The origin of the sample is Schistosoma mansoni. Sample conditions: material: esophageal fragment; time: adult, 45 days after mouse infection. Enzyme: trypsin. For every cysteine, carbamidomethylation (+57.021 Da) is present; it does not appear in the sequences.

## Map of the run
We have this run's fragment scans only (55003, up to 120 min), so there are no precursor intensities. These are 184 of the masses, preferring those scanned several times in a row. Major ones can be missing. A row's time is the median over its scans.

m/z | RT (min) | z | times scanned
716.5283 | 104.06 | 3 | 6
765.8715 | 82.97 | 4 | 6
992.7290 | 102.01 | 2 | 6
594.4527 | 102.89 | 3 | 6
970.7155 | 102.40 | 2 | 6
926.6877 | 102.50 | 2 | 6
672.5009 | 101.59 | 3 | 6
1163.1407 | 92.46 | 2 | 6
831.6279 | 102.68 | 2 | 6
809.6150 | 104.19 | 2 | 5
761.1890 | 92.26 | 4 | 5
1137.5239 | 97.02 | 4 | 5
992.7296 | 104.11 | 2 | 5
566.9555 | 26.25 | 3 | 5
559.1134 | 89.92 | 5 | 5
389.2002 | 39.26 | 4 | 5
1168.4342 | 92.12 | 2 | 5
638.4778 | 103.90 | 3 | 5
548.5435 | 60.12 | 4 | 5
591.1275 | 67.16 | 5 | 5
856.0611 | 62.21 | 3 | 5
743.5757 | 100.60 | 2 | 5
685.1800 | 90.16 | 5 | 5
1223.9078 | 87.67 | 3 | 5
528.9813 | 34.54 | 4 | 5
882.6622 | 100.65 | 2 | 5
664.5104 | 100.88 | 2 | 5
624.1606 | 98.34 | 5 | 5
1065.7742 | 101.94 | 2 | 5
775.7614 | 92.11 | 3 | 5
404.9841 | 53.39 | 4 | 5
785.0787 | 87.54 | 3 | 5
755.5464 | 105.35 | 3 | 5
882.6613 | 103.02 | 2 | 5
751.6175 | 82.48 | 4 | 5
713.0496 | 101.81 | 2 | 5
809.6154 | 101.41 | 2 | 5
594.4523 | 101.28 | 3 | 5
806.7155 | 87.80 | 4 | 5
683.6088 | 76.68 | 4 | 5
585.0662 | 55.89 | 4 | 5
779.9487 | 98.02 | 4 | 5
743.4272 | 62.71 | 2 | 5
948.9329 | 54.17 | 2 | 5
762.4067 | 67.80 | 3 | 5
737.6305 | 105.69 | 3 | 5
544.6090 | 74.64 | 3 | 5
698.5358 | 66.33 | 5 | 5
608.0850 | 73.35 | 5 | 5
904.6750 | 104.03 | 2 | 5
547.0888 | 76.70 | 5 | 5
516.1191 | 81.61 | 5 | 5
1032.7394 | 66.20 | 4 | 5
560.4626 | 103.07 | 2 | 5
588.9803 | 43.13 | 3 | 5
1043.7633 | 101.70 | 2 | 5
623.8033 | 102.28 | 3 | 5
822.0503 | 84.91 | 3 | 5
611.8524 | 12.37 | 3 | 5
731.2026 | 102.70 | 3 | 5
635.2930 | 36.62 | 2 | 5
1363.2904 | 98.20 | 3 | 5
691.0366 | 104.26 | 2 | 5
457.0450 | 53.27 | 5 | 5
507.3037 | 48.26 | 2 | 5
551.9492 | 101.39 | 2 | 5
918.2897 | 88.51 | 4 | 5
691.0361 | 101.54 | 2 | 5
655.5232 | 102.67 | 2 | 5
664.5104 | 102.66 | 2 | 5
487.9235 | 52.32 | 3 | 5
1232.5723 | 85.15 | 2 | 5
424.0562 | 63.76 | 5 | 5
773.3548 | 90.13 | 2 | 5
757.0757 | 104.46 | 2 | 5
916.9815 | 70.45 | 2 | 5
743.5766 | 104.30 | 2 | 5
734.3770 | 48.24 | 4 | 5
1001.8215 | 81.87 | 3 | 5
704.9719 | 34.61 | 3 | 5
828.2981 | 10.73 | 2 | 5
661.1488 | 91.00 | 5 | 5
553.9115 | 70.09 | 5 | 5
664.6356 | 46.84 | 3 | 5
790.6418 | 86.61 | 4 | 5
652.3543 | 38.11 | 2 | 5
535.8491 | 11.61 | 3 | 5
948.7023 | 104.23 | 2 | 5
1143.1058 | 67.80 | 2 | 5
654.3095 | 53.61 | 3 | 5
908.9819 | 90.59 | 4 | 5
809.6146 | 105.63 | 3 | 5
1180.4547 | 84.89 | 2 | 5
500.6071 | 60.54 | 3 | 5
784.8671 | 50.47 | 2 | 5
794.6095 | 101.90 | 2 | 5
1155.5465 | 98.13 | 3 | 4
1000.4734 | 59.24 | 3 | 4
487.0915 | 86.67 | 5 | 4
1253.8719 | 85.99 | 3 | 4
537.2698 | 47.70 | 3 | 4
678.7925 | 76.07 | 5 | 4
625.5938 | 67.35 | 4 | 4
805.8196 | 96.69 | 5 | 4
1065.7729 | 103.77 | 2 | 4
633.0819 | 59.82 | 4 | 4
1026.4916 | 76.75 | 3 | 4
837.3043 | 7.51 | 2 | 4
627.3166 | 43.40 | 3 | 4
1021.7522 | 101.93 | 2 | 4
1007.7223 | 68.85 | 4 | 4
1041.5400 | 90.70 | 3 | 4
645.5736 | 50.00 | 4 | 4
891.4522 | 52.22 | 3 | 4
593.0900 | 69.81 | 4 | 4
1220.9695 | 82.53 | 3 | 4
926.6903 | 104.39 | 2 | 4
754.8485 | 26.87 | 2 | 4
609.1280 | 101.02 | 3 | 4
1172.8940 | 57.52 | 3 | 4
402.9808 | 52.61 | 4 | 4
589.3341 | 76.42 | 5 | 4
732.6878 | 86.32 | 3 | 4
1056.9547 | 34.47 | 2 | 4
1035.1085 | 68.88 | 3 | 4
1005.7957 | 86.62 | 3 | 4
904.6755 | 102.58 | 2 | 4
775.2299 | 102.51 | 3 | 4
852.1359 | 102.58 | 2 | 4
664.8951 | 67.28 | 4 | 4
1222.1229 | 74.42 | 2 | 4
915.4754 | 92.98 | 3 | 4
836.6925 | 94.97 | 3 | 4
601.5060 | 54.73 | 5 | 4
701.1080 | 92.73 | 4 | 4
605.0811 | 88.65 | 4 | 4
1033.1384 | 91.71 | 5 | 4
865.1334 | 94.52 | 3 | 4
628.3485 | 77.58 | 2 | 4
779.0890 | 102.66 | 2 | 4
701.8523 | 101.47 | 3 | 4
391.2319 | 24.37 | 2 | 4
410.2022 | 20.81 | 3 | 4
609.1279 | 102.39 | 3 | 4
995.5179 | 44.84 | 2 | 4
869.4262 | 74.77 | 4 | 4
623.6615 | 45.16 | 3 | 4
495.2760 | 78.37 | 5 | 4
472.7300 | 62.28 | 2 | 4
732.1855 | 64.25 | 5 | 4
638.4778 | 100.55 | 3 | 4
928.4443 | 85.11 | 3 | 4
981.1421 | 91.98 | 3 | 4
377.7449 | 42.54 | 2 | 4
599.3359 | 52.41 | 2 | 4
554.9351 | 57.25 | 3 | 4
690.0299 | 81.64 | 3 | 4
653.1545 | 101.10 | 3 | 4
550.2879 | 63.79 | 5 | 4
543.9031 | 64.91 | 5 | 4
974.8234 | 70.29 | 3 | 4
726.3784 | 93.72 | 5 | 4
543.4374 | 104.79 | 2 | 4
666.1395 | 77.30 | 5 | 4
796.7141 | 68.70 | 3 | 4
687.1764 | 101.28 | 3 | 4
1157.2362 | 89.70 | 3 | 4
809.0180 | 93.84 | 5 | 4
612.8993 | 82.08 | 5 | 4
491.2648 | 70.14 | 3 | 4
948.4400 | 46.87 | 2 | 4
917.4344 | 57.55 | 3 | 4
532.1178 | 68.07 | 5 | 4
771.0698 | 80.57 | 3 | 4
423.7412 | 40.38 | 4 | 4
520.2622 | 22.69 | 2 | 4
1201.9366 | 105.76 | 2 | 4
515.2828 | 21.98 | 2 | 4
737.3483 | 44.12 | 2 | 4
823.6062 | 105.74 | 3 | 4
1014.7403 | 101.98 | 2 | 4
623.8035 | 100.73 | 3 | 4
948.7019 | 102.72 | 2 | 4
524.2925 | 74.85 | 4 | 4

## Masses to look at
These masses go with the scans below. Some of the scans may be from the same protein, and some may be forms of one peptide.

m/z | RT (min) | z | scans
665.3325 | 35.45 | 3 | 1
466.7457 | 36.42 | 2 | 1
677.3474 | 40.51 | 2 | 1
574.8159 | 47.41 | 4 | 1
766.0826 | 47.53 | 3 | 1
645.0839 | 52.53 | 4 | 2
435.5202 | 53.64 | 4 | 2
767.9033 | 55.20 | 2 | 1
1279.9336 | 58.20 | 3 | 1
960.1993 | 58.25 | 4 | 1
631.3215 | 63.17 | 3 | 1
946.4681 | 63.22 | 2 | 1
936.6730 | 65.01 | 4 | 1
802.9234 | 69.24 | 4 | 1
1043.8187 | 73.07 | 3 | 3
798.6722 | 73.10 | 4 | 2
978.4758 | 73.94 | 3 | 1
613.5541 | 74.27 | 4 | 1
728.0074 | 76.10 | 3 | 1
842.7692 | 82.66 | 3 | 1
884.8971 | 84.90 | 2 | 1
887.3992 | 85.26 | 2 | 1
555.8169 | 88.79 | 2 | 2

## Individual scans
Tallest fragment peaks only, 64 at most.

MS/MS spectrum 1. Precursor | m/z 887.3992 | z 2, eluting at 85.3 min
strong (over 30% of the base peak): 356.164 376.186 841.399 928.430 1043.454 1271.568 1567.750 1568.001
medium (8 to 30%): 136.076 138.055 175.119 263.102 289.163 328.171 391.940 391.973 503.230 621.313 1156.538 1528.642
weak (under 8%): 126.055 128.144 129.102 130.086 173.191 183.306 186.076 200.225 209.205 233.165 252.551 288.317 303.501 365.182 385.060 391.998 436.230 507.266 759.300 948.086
First choice: [Gln->pyro-Glu]-QMLFDLDSGYNAFNR
Assignment confidence: 0.99
Source protein: Vacuolar protein sorting-associated protein 28 homolog (A0A3Q0KH76)
Interpreted peaks:
y1+	175.119
y2+	289.163
y3+	436.230
y4+	507.266
y5+	621.313
y7+	841.399
y8+	928.430
y9+	1043.454
y10+	1156.538
y11+	1271.568
b3+	356.164
b4+	503.230
a3+	328.171
FD internal	263.102
LFD internal	376.186
Imm-Y	136.076

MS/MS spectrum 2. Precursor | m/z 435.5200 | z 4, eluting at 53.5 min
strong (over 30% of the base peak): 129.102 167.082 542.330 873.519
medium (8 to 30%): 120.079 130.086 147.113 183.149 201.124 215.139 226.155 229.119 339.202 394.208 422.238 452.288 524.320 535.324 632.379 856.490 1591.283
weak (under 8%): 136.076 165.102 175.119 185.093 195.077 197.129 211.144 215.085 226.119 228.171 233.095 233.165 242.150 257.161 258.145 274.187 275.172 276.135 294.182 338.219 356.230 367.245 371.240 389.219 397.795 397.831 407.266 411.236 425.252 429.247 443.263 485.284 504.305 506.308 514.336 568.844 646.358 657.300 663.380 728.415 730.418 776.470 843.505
First choice: GGKLSVVPKPLQLFQK
Assignment confidence: 0.99
Source protein: Putative microtubule-associated protein (A0A3Q0KMF7)
Interpreted peaks:
y1+	147.113
y2+	275.172
y3+	422.238
y4+	535.324
y5+	663.380
y6+	776.470
y7+	873.519
b4+	356.230
b5+	443.263
b6+	542.330
y1-H2O+	129.102
y1-NH3+	130.086
y2-H2O+	257.161
y2-NH3+	258.145
y5-NH3+	646.358
y7-NH3+	856.490
b3-NH3+	226.119
b4-H2O+	338.219
b4-NH3+	339.202
b5-H2O+	425.252
b6-H2O+	524.320
a6+	514.336
PL-CO internal	183.149
VP internal	197.129
LS internal	201.124
PL internal	211.144
PK internal	226.155
LQ internal	242.150
FQ internal	276.135
QLF internal	389.219
PLQL internal	452.288
Imm-F	120.079

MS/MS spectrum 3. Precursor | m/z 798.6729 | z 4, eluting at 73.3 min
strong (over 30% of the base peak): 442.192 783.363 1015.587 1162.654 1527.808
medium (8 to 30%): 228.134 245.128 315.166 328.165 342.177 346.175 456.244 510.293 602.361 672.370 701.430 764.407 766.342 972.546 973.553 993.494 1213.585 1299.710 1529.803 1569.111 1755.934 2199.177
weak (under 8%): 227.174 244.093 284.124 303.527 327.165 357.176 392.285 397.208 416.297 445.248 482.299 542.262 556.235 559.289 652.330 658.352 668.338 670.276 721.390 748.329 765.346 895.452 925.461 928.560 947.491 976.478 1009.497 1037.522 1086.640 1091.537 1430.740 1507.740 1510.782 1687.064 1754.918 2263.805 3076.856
First choice: INNPTQDPLPFTVNLPMHFSNLVGEIKR
Assignment confidence: 0.99
Source protein: Putative microtubule-associated protein (A0A3Q0KMF7)
Interpreted peaks:
y3+	416.297
y5+	602.361
y6+	701.430
y8+	928.560
y9+	1015.587
y10+	1162.654
y11+	1299.710
y13+	1527.808
y13++	764.407
y15+	1754.918
y19+	2199.177
b2+	228.134
b3+	342.177
b6+	668.338
b7+	783.363
b9+	993.494
y13-NH3+	1510.782
b7-H2O+	765.346
b7-NH3+	766.342
b9-NH3+	976.478
QD internal	244.093
PF internal	245.128
TVN internal	315.166
PTQ internal	327.165
PFT-H2O internal	328.165
PFT internal	346.175
PTQD internal	442.192
PFTVN internal	559.289
PTQDPL internal	652.330
PFTVNL internal	672.370
y15+ iso1	1755.934

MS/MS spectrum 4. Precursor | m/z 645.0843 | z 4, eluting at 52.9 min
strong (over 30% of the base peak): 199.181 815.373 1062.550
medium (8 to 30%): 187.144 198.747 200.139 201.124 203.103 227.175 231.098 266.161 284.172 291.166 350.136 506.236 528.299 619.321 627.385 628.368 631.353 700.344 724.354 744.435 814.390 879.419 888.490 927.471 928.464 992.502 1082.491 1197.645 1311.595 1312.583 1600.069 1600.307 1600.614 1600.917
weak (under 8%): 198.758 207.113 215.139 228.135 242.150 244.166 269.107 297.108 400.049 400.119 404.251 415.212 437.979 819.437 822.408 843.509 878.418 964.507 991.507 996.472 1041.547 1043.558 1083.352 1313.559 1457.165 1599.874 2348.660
First choice: LITESSNIHNISNNIINGDIMHK
Assignment confidence: 0.90
Source protein: Putative microtubule-associated protein (A0A3Q0KMF7)
Interpreted peaks:
y2+	284.172
y3+	415.212
y4+	528.299
y6+	700.344
y7+	814.390
y8+	927.471
b2+	227.175
y2-H2O+	266.161
a2+	199.181

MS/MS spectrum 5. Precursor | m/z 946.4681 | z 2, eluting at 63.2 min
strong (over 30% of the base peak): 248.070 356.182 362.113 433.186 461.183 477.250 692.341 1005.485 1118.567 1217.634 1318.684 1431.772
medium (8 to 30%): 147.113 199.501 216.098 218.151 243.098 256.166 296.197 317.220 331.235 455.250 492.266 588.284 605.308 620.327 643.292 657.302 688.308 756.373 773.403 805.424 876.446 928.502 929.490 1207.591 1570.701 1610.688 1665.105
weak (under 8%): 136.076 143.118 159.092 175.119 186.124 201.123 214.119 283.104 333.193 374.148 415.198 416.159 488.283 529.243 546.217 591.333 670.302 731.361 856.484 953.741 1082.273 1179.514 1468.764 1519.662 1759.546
First choice: SCNVLTVIEQQSSDIAK
Assignment confidence: 0.90
Source protein: S-adenosylmethionine synthase (A0A3Q0KBJ2)
Interpreted peaks:
y1+	147.113
y2+	218.151
y3+	331.235
y6+	620.327
y8+	876.446
y9+	1005.485
y10+	1118.567
y11+	1217.634
y12+	1318.684
y13+	1431.772
b2+	248.070
b3+	362.113
b4+	461.183
y2-NH3+	201.123
y7-NH3+	731.361
b6-H2O+	657.302
b7-H2O+	756.373
a4+	433.186
NV-CO internal	186.124
NV internal	214.119
QS internal	216.098
CNV internal	374.148

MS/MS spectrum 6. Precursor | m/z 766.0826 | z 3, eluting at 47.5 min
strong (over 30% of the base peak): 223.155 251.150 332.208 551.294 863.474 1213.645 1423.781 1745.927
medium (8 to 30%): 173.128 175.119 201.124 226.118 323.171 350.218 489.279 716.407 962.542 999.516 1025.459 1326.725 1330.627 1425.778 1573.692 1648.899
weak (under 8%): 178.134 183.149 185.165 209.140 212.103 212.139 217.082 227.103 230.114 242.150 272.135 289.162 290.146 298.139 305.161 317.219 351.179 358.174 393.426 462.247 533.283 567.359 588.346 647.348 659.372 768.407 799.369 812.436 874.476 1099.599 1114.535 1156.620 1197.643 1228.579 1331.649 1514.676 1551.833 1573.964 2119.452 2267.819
First choice: HLVSNPPQPIGGHVFQVTVNR
Assignment confidence: 0.99
Source protein: Putative microtubule-associated protein (A0A3Q0KMF7)
Interpreted peaks:
y1+	175.119
y2+	289.162
y4+	489.279
y5+	588.346
y6+	716.407
y7+	863.474
y8+	962.542
y9+	1099.599
y10+	1156.620
y11+	1213.645
y12+	1326.725
y13+	1423.781
y14+	1551.833
y15+	1648.899
b2+	251.150
b3+	350.218
b5+	551.294
b12+	1197.643
y2-NH3+	272.135
b3-H2O+	332.208
b5-H2O+	533.283
a2+	223.155
VT-CO internal	173.128
VT internal	201.124
NP internal	212.103
PQ internal	226.118
PPQ internal	323.171
GGHV internal	351.179
PIGGH internal	462.247

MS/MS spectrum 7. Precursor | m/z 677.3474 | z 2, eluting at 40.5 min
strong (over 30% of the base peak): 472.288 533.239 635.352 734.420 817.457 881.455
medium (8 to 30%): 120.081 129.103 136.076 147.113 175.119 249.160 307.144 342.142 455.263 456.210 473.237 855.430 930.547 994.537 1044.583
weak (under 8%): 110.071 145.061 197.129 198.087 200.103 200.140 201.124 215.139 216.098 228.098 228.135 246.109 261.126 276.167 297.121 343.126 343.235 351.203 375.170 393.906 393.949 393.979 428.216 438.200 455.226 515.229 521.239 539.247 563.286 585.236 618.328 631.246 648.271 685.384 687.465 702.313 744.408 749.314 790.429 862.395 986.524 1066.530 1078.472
First choice: SGTNLM[Oxidation]VYPVTR
Assignment confidence: 0.99
Source protein: Putative microtubule-associated protein (A0A3Q0KMF7)
Interpreted peaks:
y1+	175.119
y2+	276.167
y4+	472.288
y5+	635.352
y6+	734.420
y7+	881.455
y8+	994.537
b2+	145.061
b3+	246.109
b5+	473.237
y4-NH3+	455.263
y5-NH3+	618.328
y7-CH4SO+	817.457
y8-CH4SO+	930.547
y9-CH4SO+	1044.583
b3-H2O+	228.098
b4-H2O+	342.142
b4-NH3+	343.126
b5-H2O+	455.226
b5-NH3+	456.210
b7-NH3+	702.313
PV internal	197.129
TN-H2O internal	198.087
NL-CO internal	200.140
VT internal	201.124
TN internal	216.098
NL internal	228.135
LM[Oxidation] internal	261.126
NLM[Oxidation] internal	375.170
Imm-Y	136.076

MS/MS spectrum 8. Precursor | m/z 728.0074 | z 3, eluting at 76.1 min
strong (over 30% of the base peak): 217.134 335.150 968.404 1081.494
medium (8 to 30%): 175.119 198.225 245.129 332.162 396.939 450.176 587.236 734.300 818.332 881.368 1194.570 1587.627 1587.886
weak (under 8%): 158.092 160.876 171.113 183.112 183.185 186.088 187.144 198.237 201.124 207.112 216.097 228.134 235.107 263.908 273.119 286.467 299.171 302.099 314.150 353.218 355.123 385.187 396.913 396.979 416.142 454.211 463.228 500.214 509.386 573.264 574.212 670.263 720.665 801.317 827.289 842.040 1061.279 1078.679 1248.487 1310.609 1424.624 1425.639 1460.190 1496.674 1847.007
First choice: GLPFSANADDIISFFHDCR
Assignment confidence: 0.99
Source protein: Putative heterogeneous nuclear ribonucleoprotein (Hnrnp) (A0A3Q0KU69)
Interpreted peaks:
y1+	175.119
y2+	335.150
y3+	450.176
y4+	587.236
y5+	734.300
y6+	881.368
y7+	968.404
y8+	1081.494
y9+	1194.570
y11+	1424.624
b2+	171.113
y1-NH3+	158.092
IS-H2O internal	183.112
AN internal	186.088
IS internal	201.124
FS-CO internal	207.112
PF-CO internal	217.134
FS internal	235.107
PF internal	245.129
SAN internal	273.119
ADD internal	302.099
PFS-H2O internal	314.150
PFS internal	332.162
NADD internal	416.142
y11+ iso1	1425.639

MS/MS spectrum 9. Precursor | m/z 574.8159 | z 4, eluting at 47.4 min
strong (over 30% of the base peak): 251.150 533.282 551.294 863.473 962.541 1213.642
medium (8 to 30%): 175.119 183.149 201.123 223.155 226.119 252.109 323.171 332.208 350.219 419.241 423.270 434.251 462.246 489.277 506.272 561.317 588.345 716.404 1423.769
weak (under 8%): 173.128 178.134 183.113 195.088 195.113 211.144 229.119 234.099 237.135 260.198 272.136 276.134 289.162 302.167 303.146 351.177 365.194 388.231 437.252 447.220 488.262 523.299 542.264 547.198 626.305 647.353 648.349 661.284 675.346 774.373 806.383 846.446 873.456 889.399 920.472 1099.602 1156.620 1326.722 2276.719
Same neutral mass as scan 6, at another charge and at about the same time. Shared peaks include scan 6's y6+, y7+, y8+, y9+, y10+, y11+, y12+ and y13+.
First choice: HLVSNPPQPIGGHVFQVTVNR
Assignment confidence: 0.99
Source protein: Putative microtubule-associated protein (A0A3Q0KMF7)
Interpreted peaks:
y1+	175.119
y2+	289.162
y3+	388.231
y4+	489.277
y5+	588.345
y6+	716.404
y7+	863.473
y8+	962.541
y9+	1099.602
y10+	1156.620
y11+	1213.642
y12+	1326.722
y13+	1423.769
b2+	251.150
b3+	350.219
b4+	437.252
b5+	551.294
b6+	648.349
b8+	873.456
y2-NH3+	272.136
y7-NH3+	846.446
b3-H2O+	332.208
b4-H2O+	419.241
b5-H2O+	533.282
a2+	223.155
a5+	523.299
VT-CO internal	173.128
VT-H2O internal	183.113
PI-CO internal	183.149
GH internal	195.088
PP internal	195.113
VT internal	201.123
PI internal	211.144
PQ internal	226.119
HV internal	237.135
GGH internal	252.109
FQ internal	276.134
PPQ internal	323.171
GGHV internal	351.177
IGGH internal	365.194
PIGGH internal	462.246
PIGGHV internal	561.317

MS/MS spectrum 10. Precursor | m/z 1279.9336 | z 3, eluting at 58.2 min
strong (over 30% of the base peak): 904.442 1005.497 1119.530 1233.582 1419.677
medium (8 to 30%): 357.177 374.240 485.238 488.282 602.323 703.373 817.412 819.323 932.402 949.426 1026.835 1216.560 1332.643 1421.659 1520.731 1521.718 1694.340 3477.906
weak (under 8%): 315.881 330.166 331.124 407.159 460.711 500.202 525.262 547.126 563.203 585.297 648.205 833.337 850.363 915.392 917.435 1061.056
First choice: LQDYSENVLIAADNLNSNNNDTSVNNTSNTNNNLK
Assignment confidence: 0.90
Source protein: Putative microtubule-associated protein (A0A3Q0KMF7)
Interpreted peaks:
y3+	374.240
y4+	488.282
y5+	602.323
y6+	703.373
y7+	817.412
y8+	904.442
y9+	1005.497
y10+	1119.530
y11+	1233.582
y12+	1332.643
y13+	1419.677
y14+	1520.731
b3+	357.177
b7+	850.363
b8+	949.426
y5-NH3+	585.297
y11-NH3+	1216.560
b7-NH3+	833.337
b8-NH3+	932.402
SEN internal	331.124
QDY internal	407.159

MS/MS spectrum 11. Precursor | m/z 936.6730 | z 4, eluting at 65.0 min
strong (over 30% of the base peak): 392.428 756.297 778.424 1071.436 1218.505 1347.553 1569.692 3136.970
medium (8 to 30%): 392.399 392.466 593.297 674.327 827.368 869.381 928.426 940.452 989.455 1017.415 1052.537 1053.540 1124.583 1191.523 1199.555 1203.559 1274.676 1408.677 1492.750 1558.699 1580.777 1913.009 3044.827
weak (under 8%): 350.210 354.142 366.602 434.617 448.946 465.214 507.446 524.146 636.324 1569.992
First choice: TN[Ammonia-loss]GFTHDLSDFEPSVSSEQTNHDLLTHDMNLMK
Assignment confidence: 0.35
Not ruled out: something unlisted (confidence 0.65)
Source protein: Putative microtubule-associated protein (A0A3Q0KMF7), if the peptide is right
Interpreted peaks:
y5+	636.324
y8+	989.455
b7+	756.297
b8+	869.381
b10+	1071.436
b11+	1218.505
b12+	1347.553
THD internal	354.142

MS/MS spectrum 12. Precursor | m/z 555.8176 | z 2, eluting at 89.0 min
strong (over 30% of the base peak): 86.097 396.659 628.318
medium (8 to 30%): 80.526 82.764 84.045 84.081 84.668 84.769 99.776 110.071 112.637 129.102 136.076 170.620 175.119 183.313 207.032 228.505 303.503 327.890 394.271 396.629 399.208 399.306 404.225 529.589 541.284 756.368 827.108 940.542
First choice: not identified

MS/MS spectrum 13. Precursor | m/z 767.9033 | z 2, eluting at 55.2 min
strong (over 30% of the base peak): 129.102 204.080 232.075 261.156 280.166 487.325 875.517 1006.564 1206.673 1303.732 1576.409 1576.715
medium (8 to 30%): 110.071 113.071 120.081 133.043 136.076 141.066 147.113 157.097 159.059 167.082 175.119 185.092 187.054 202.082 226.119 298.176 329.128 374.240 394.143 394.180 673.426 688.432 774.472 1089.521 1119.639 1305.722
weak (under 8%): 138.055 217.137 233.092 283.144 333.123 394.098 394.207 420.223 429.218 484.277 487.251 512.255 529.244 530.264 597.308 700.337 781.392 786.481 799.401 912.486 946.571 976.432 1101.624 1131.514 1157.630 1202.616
First choice: CAPSLMTTSVLLNK
Assignment confidence: 0.99
Source protein: Putative microtubule-associated protein (A0A3Q0KMF7)
Interpreted peaks:
y1+	147.113
y2+	261.156
y3+	374.240
y4+	487.325
y6+	673.426
y7+	774.472
y8+	875.517
y9+	1006.564
y10+	1119.639
y11+	1206.673
y12+	1303.732
b2+	232.075
b3+	329.128
b5+	529.244
y1-H2O+	129.102
y10-H2O+	1101.624
a1+	133.043
a2+	204.080
PS-CO internal	157.097
PS-H2O internal	167.082
PS internal	185.092
PSL-H2O internal	280.166
PSL internal	298.176
PSLM internal	429.218
PSLMT internal	530.264

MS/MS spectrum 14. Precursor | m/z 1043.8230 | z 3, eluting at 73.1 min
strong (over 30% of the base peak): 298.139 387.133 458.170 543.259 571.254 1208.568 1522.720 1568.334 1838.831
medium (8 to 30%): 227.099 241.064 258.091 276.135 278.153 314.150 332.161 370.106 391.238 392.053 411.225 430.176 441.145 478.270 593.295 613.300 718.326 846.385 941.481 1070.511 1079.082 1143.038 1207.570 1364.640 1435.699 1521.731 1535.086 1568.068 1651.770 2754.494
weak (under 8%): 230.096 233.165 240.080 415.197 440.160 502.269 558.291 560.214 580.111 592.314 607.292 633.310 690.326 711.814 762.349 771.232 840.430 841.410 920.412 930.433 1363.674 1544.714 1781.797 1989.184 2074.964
First choice: no peptide assigned

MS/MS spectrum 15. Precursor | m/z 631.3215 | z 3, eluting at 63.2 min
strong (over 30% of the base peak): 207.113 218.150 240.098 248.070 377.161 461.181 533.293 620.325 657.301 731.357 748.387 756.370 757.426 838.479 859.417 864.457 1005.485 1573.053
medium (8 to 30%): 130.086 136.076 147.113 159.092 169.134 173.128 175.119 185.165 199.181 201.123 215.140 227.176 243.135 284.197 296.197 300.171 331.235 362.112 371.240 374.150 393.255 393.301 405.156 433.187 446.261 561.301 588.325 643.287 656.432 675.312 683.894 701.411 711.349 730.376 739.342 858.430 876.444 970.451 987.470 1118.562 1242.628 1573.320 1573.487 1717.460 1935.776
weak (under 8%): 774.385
Same neutral mass as scan 5, at another charge and at about the same time. Shared peaks include that scan's b4+, y1+, y2+, y3+, y6+, y8+, y9+ and y10+.
First choice: SCNVLTVIEQQSSDIAK
Assignment confidence: 0.99
Source protein: S-adenosylmethionine synthase (A0A3Q0KBJ2)
Interpreted peaks:
y1+	147.113
y2+	218.150
y3+	331.235
y4+	446.261
y5+	533.293
y6+	620.325
y7+	748.387
y8+	876.444
y9+	1005.485
y10+	1118.562
b2+	248.070
b3+	362.112
b4+	461.181
b6+	675.312
b7+	774.385
y1-NH3+	130.086
y2-NH3+	201.123
y7-H2O+	730.376
y7-NH3+	731.357
y8-H2O+	858.430
y8-NH3+	859.417
y9-H2O+	987.470
b6-H2O+	657.301
b7-H2O+	756.370
a4+	433.187
LT internal	215.140
IE internal	243.135
CNV internal	374.150

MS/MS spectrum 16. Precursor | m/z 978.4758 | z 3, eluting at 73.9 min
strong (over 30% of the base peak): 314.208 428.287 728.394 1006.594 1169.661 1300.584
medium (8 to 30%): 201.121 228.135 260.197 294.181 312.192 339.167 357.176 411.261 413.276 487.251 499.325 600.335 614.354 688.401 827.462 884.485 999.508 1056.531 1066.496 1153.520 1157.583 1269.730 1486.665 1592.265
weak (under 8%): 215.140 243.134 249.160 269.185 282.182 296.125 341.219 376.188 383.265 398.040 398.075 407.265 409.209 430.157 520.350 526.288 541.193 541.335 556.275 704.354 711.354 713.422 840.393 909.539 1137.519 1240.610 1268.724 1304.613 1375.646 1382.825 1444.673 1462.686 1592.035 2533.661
First choice: unidentified

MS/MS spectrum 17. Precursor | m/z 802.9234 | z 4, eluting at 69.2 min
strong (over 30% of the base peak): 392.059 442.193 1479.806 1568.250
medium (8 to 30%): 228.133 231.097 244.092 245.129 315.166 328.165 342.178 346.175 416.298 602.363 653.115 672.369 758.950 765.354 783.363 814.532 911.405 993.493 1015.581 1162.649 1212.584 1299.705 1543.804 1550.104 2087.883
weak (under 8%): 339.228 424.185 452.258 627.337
First choice: INNPTQDPLPFTVNLPM[Oxidation]HFSNLVGEIKR at M+1
Assignment confidence: 0.50
Not ruled out: INNPTQDPLPFTVNLP[Oxidation]MHFSNLVGEIKR at M+1 (confidence 0.35); something unlisted (confidence 0.15)
Source protein: Putative microtubule-associated protein (A0A3Q0KMF7)
Interpreted peaks for the leading candidate:
y3+	416.298
y5+	602.363
y9+	1015.581
y10+	1162.649
y11+	1299.705
y13+	1543.804
b2+	228.133
b3+	342.178
b7+	783.363
b9+	993.493
y13-CH4SO+	1479.806
b7-H2O+	765.354
TVN internal	315.166
PFT-H2O internal	328.165
PFT internal	346.175
PTQD internal	442.193
PFTVNL internal	672.369

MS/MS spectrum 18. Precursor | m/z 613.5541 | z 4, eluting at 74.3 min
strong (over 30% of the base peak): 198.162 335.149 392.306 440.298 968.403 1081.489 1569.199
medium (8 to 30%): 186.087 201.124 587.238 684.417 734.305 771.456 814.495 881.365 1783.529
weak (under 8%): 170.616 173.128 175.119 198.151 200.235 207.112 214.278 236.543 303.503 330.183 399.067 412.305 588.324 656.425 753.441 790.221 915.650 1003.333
Compared with scan 8, the neutral mass is about 269.19 Da heavier. The peaks in common include scan 8's y1+, y2+, y4+, y5+, y6+, y7+ and y8+. Moved by the same mass: scan 8's b2+ to 440.298 (b4+ here).
First choice: IRGLPFSANADDIISFFHDCR
Assignment confidence: 0.99
Source protein: Putative heterogeneous nuclear ribonucleoprotein (Hnrnp) (A0A3Q0KU69)
Interpreted peaks:
y1+	175.119
y2+	335.149
y4+	587.238
y5+	734.305
y6+	881.365
y7+	968.403
y8+	1081.489
b4+	440.298
b6+	684.417
b7+	771.456
b7-H2O+	753.441
a4+	412.305
a6+	656.425
IS-CO internal	173.128
AN internal	186.087
IS internal	201.124

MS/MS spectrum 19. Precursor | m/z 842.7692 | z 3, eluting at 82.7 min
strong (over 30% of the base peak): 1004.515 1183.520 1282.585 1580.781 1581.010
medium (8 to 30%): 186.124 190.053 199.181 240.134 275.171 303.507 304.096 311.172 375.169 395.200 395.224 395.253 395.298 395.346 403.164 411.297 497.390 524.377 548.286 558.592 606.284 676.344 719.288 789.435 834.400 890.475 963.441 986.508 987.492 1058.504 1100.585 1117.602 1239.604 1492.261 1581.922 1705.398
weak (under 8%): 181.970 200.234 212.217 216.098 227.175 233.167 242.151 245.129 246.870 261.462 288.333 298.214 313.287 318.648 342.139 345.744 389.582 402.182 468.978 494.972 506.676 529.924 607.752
First choice: EKYDNLAELYAVINTIQCLQK
Assignment confidence: 0.99
Source protein: Vacuolar protein sorting-associated protein 28 homolog (A0A3Q0KH76)
Interpreted peaks:
y2+	275.171
y4+	548.286
y5+	676.344
y6+	789.435
y7+	890.475
y8+	1004.515
y9+	1117.602
b7+	834.400
b8+	963.441
y8-H2O+	986.508
y8-NH3+	987.492
y9-NH3+	1100.585
b2-H2O+	240.134
IQC internal	402.182

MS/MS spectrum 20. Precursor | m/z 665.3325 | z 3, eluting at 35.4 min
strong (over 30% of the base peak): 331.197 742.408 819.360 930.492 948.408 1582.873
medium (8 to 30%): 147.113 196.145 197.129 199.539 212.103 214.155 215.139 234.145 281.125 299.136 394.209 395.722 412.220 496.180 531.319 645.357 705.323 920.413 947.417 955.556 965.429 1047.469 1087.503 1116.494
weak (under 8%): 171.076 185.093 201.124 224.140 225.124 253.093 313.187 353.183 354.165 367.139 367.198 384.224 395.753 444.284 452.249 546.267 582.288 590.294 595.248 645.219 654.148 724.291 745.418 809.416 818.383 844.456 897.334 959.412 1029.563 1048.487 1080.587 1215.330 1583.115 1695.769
First choice: QLEVHDNEVSTPNSLPSK
Assignment confidence: 0.99
Source protein: Putative microtubule-associated protein (A0A3Q0KMF7)
Interpreted peaks:
y1+	147.113
y2+	234.145
y3+	331.197
y4+	444.284
y5+	531.319
y6+	645.357
y7+	742.408
y9+	930.492
y10+	1029.563
b8+	965.429
y3-H2O+	313.187
b2-H2O+	224.140
b2-NH3+	225.124
b3-H2O+	353.183
b3-NH3+	354.165
b4-H2O+	452.249
b5-NH3+	590.294
b6-NH3+	705.323
b7-H2O+	818.383
b7-NH3+	819.360
b8-H2O+	947.417
b8-NH3+	948.408
b9-NH3+	1047.469
a2+	214.155
PS internal	185.093
SL internal	201.124
PN internal	212.103
HD internal	253.093
PNS-H2O internal	281.125
PNS internal	299.136
HDN internal	367.139
PNSL internal	412.220
HDNE internal	496.180

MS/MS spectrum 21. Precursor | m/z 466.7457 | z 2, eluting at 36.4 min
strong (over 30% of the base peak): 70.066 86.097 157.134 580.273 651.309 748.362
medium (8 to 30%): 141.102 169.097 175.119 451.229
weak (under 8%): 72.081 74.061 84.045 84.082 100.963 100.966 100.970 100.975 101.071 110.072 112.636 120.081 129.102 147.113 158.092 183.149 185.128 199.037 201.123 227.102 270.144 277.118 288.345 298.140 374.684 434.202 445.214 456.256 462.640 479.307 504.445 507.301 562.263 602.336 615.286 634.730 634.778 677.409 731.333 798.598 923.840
First choice: AIPAEFER
Assignment confidence: 0.99
Source protein: Putative microtubule-associated protein (A0A3Q0KMF7)
Interpreted peaks:
y1+	175.119
y3+	451.229
y4+	580.273
y5+	651.309
y6+	748.362
y6++	374.684
b2+	185.128
y1-NH3+	158.092
y3-NH3+	434.202
y4-H2O+	562.263
y6-NH3+	731.333
a2+	157.134
PA-CO internal	141.102
PA internal	169.097
EF internal	277.118
PAE internal	298.140
Imm-P	70.066
Imm-E-H2O	84.045
Imm-L/I	86.097
Imm-F	120.081

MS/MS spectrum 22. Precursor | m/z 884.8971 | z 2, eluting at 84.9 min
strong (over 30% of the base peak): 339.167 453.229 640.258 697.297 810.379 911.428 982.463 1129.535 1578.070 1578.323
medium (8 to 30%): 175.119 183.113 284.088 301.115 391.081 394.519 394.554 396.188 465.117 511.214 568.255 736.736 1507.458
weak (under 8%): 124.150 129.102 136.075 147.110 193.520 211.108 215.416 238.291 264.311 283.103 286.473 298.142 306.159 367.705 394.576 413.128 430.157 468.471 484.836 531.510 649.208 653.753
First choice: [Gln->pyro-Glu]-QVQGDEFATIEDFMR
Assignment confidence: 0.99
Source protein: Vacuolar protein sorting-associated protein 28 homolog (A0A3Q0KH76)
Interpreted peaks:
y1+	175.119
y2+	306.159
y3+	453.229
y4+	568.255
y5+	697.297
y6+	810.379
y7+	911.428
y8+	982.463
y9+	1129.535
b2+	211.108
b3+	339.167
b4+	396.188
b5+	511.214
b6+	640.258
a2+	183.113
QGD internal	301.115
QGDE internal	430.157

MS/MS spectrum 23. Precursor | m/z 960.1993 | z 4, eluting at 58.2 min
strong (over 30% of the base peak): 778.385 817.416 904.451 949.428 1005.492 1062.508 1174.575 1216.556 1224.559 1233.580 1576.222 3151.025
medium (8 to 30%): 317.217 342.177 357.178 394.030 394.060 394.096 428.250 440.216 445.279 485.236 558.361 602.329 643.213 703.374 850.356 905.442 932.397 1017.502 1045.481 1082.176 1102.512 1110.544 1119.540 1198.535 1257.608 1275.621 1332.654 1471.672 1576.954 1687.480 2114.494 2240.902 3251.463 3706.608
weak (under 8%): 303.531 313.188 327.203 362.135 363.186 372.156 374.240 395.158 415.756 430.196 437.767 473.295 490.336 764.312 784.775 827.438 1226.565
The same neutral mass as scan 10, at another charge and at about the same time. The peaks in common include that scan's y5+, y6+, y7+, y8+, y9+, y10+, y11+ and y12+.
First choice: LQDYSENVLIAADNLNSNNNDTSVNNTSNTNNNLK
Assignment confidence: 0.90
Source protein: Putative microtubule-associated protein (A0A3Q0KMF7)
Interpreted peaks:
y3+	374.240
y5+	602.329
y6+	703.374
y7+	817.416
y8+	904.451
y9+	1005.492
y10+	1119.540
y11+	1233.580
y12+	1332.654
b3+	357.178
b7+	850.356
b8+	949.428
b9+	1062.508
y10-NH3+	1102.512
y11-NH3+	1216.556
b8-NH3+	932.397
b9-NH3+	1045.481
NVL internal	327.203
NLN internal	342.177
SENV internal	430.196

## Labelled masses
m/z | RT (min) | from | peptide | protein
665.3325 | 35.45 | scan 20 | QLEVHDNEVSTPNSLPSK | Putative microtubule-associated protein (A0A3Q0KMF7)
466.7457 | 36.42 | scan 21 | AIPAEFER | Putative microtubule-associated protein (A0A3Q0KMF7)
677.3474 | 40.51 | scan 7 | SGTNLM[Oxidation]VYPVTR | Putative microtubule-associated protein (A0A3Q0KMF7)
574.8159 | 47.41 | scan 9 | HLVSNPPQPIGGHVFQVTVNR | Putative microtubule-associated protein (A0A3Q0KMF7)
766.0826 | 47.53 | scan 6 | HLVSNPPQPIGGHVFQVTVNR | Putative microtubule-associated protein (A0A3Q0KMF7)
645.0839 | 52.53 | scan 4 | LITESSNIHNISNNIINGDIMHK | Putative microtubule-associated protein (A0A3Q0KMF7)
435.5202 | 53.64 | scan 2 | GGKLSVVPKPLQLFQK | Putative microtubule-associated protein (A0A3Q0KMF7)
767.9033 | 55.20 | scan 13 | CAPSLMTTSVLLNK | Putative microtubule-associated protein (A0A3Q0KMF7)
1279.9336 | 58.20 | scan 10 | LQDYSENVLIAADNLNSNNNDTSVNNTSNTNNNLK | Putative microtubule-associated protein (A0A3Q0KMF7)
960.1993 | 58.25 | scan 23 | LQDYSENVLIAADNLNSNNNDTSVNNTSNTNNNLK | Putative microtubule-associated protein (A0A3Q0KMF7)
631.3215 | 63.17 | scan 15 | SCNVLTVIEQQSSDIAK | S-adenosylmethionine synthase (A0A3Q0KBJ2)
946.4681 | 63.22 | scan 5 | SCNVLTVIEQQSSDIAK | S-adenosylmethionine synthase (A0A3Q0KBJ2)
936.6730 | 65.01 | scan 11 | TN[Ammonia-loss]GFTHDLSDFEPSVSSEQTNHDLLTHDMNLMK (only a guess) | Putative microtubule-associated protein (A0A3Q0KMF7), if the peptide is right
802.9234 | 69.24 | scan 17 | INNPTQDPLPFTVNLPM[Oxidation]HFSNLVGEIKR at M+1 (site uncertain) | Putative microtubule-associated protein (A0A3Q0KMF7)
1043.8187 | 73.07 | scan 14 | unknown | -
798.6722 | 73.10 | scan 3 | INNPTQDPLPFTVNLPMHFSNLVGEIKR | Putative microtubule-associated protein (A0A3Q0KMF7)
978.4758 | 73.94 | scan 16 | unknown | -
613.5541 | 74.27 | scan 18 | IRGLPFSANADDIISFFHDCR | Putative heterogeneous nuclear ribonucleoprotein (Hnrnp) (A0A3Q0KU69)
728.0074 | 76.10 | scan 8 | GLPFSANADDIISFFHDCR | Putative heterogeneous nuclear ribonucleoprotein (Hnrnp) (A0A3Q0KU69)
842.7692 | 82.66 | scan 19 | EKYDNLAELYAVINTIQCLQK | Vacuolar protein sorting-associated protein 28 homolog (A0A3Q0KH76)
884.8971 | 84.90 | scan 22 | [Gln->pyro-Glu]-QVQGDEFATIEDFMR | Vacuolar protein sorting-associated protein 28 homolog (A0A3Q0KH76)
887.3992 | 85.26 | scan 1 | [Gln->pyro-Glu]-QMLFDLDSGYNAFNR | Vacuolar protein sorting-associated protein 28 homolog (A0A3Q0KH76)
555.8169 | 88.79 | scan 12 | unknown | -

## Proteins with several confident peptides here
- Scans 1, 19 and 22: 3 peptides of Vacuolar protein sorting-associated protein 28 homolog (A0A3Q0KH76). These scans cover residues 21-41, 70-84 and 190-204 of its 210 residues.
- Scans 2, 3, 4, 6, 7, 9, 10, 13, 17, 20, 21 and 23: 9 peptides of Putative microtubule-associated protein (A0A3Q0KMF7). These scans cover residues 170-190, 344-399, 430-443, 508-515, 620-660 and 694-728 of its 975 residues. Scan 11 may belong here too.
- Scans 8 and 18: 2 peptides of Putative heterogeneous nuclear ribonucleoprotein (Hnrnp) (A0A3Q0KU69). These scans cover residues 7-27 of its 472 residues.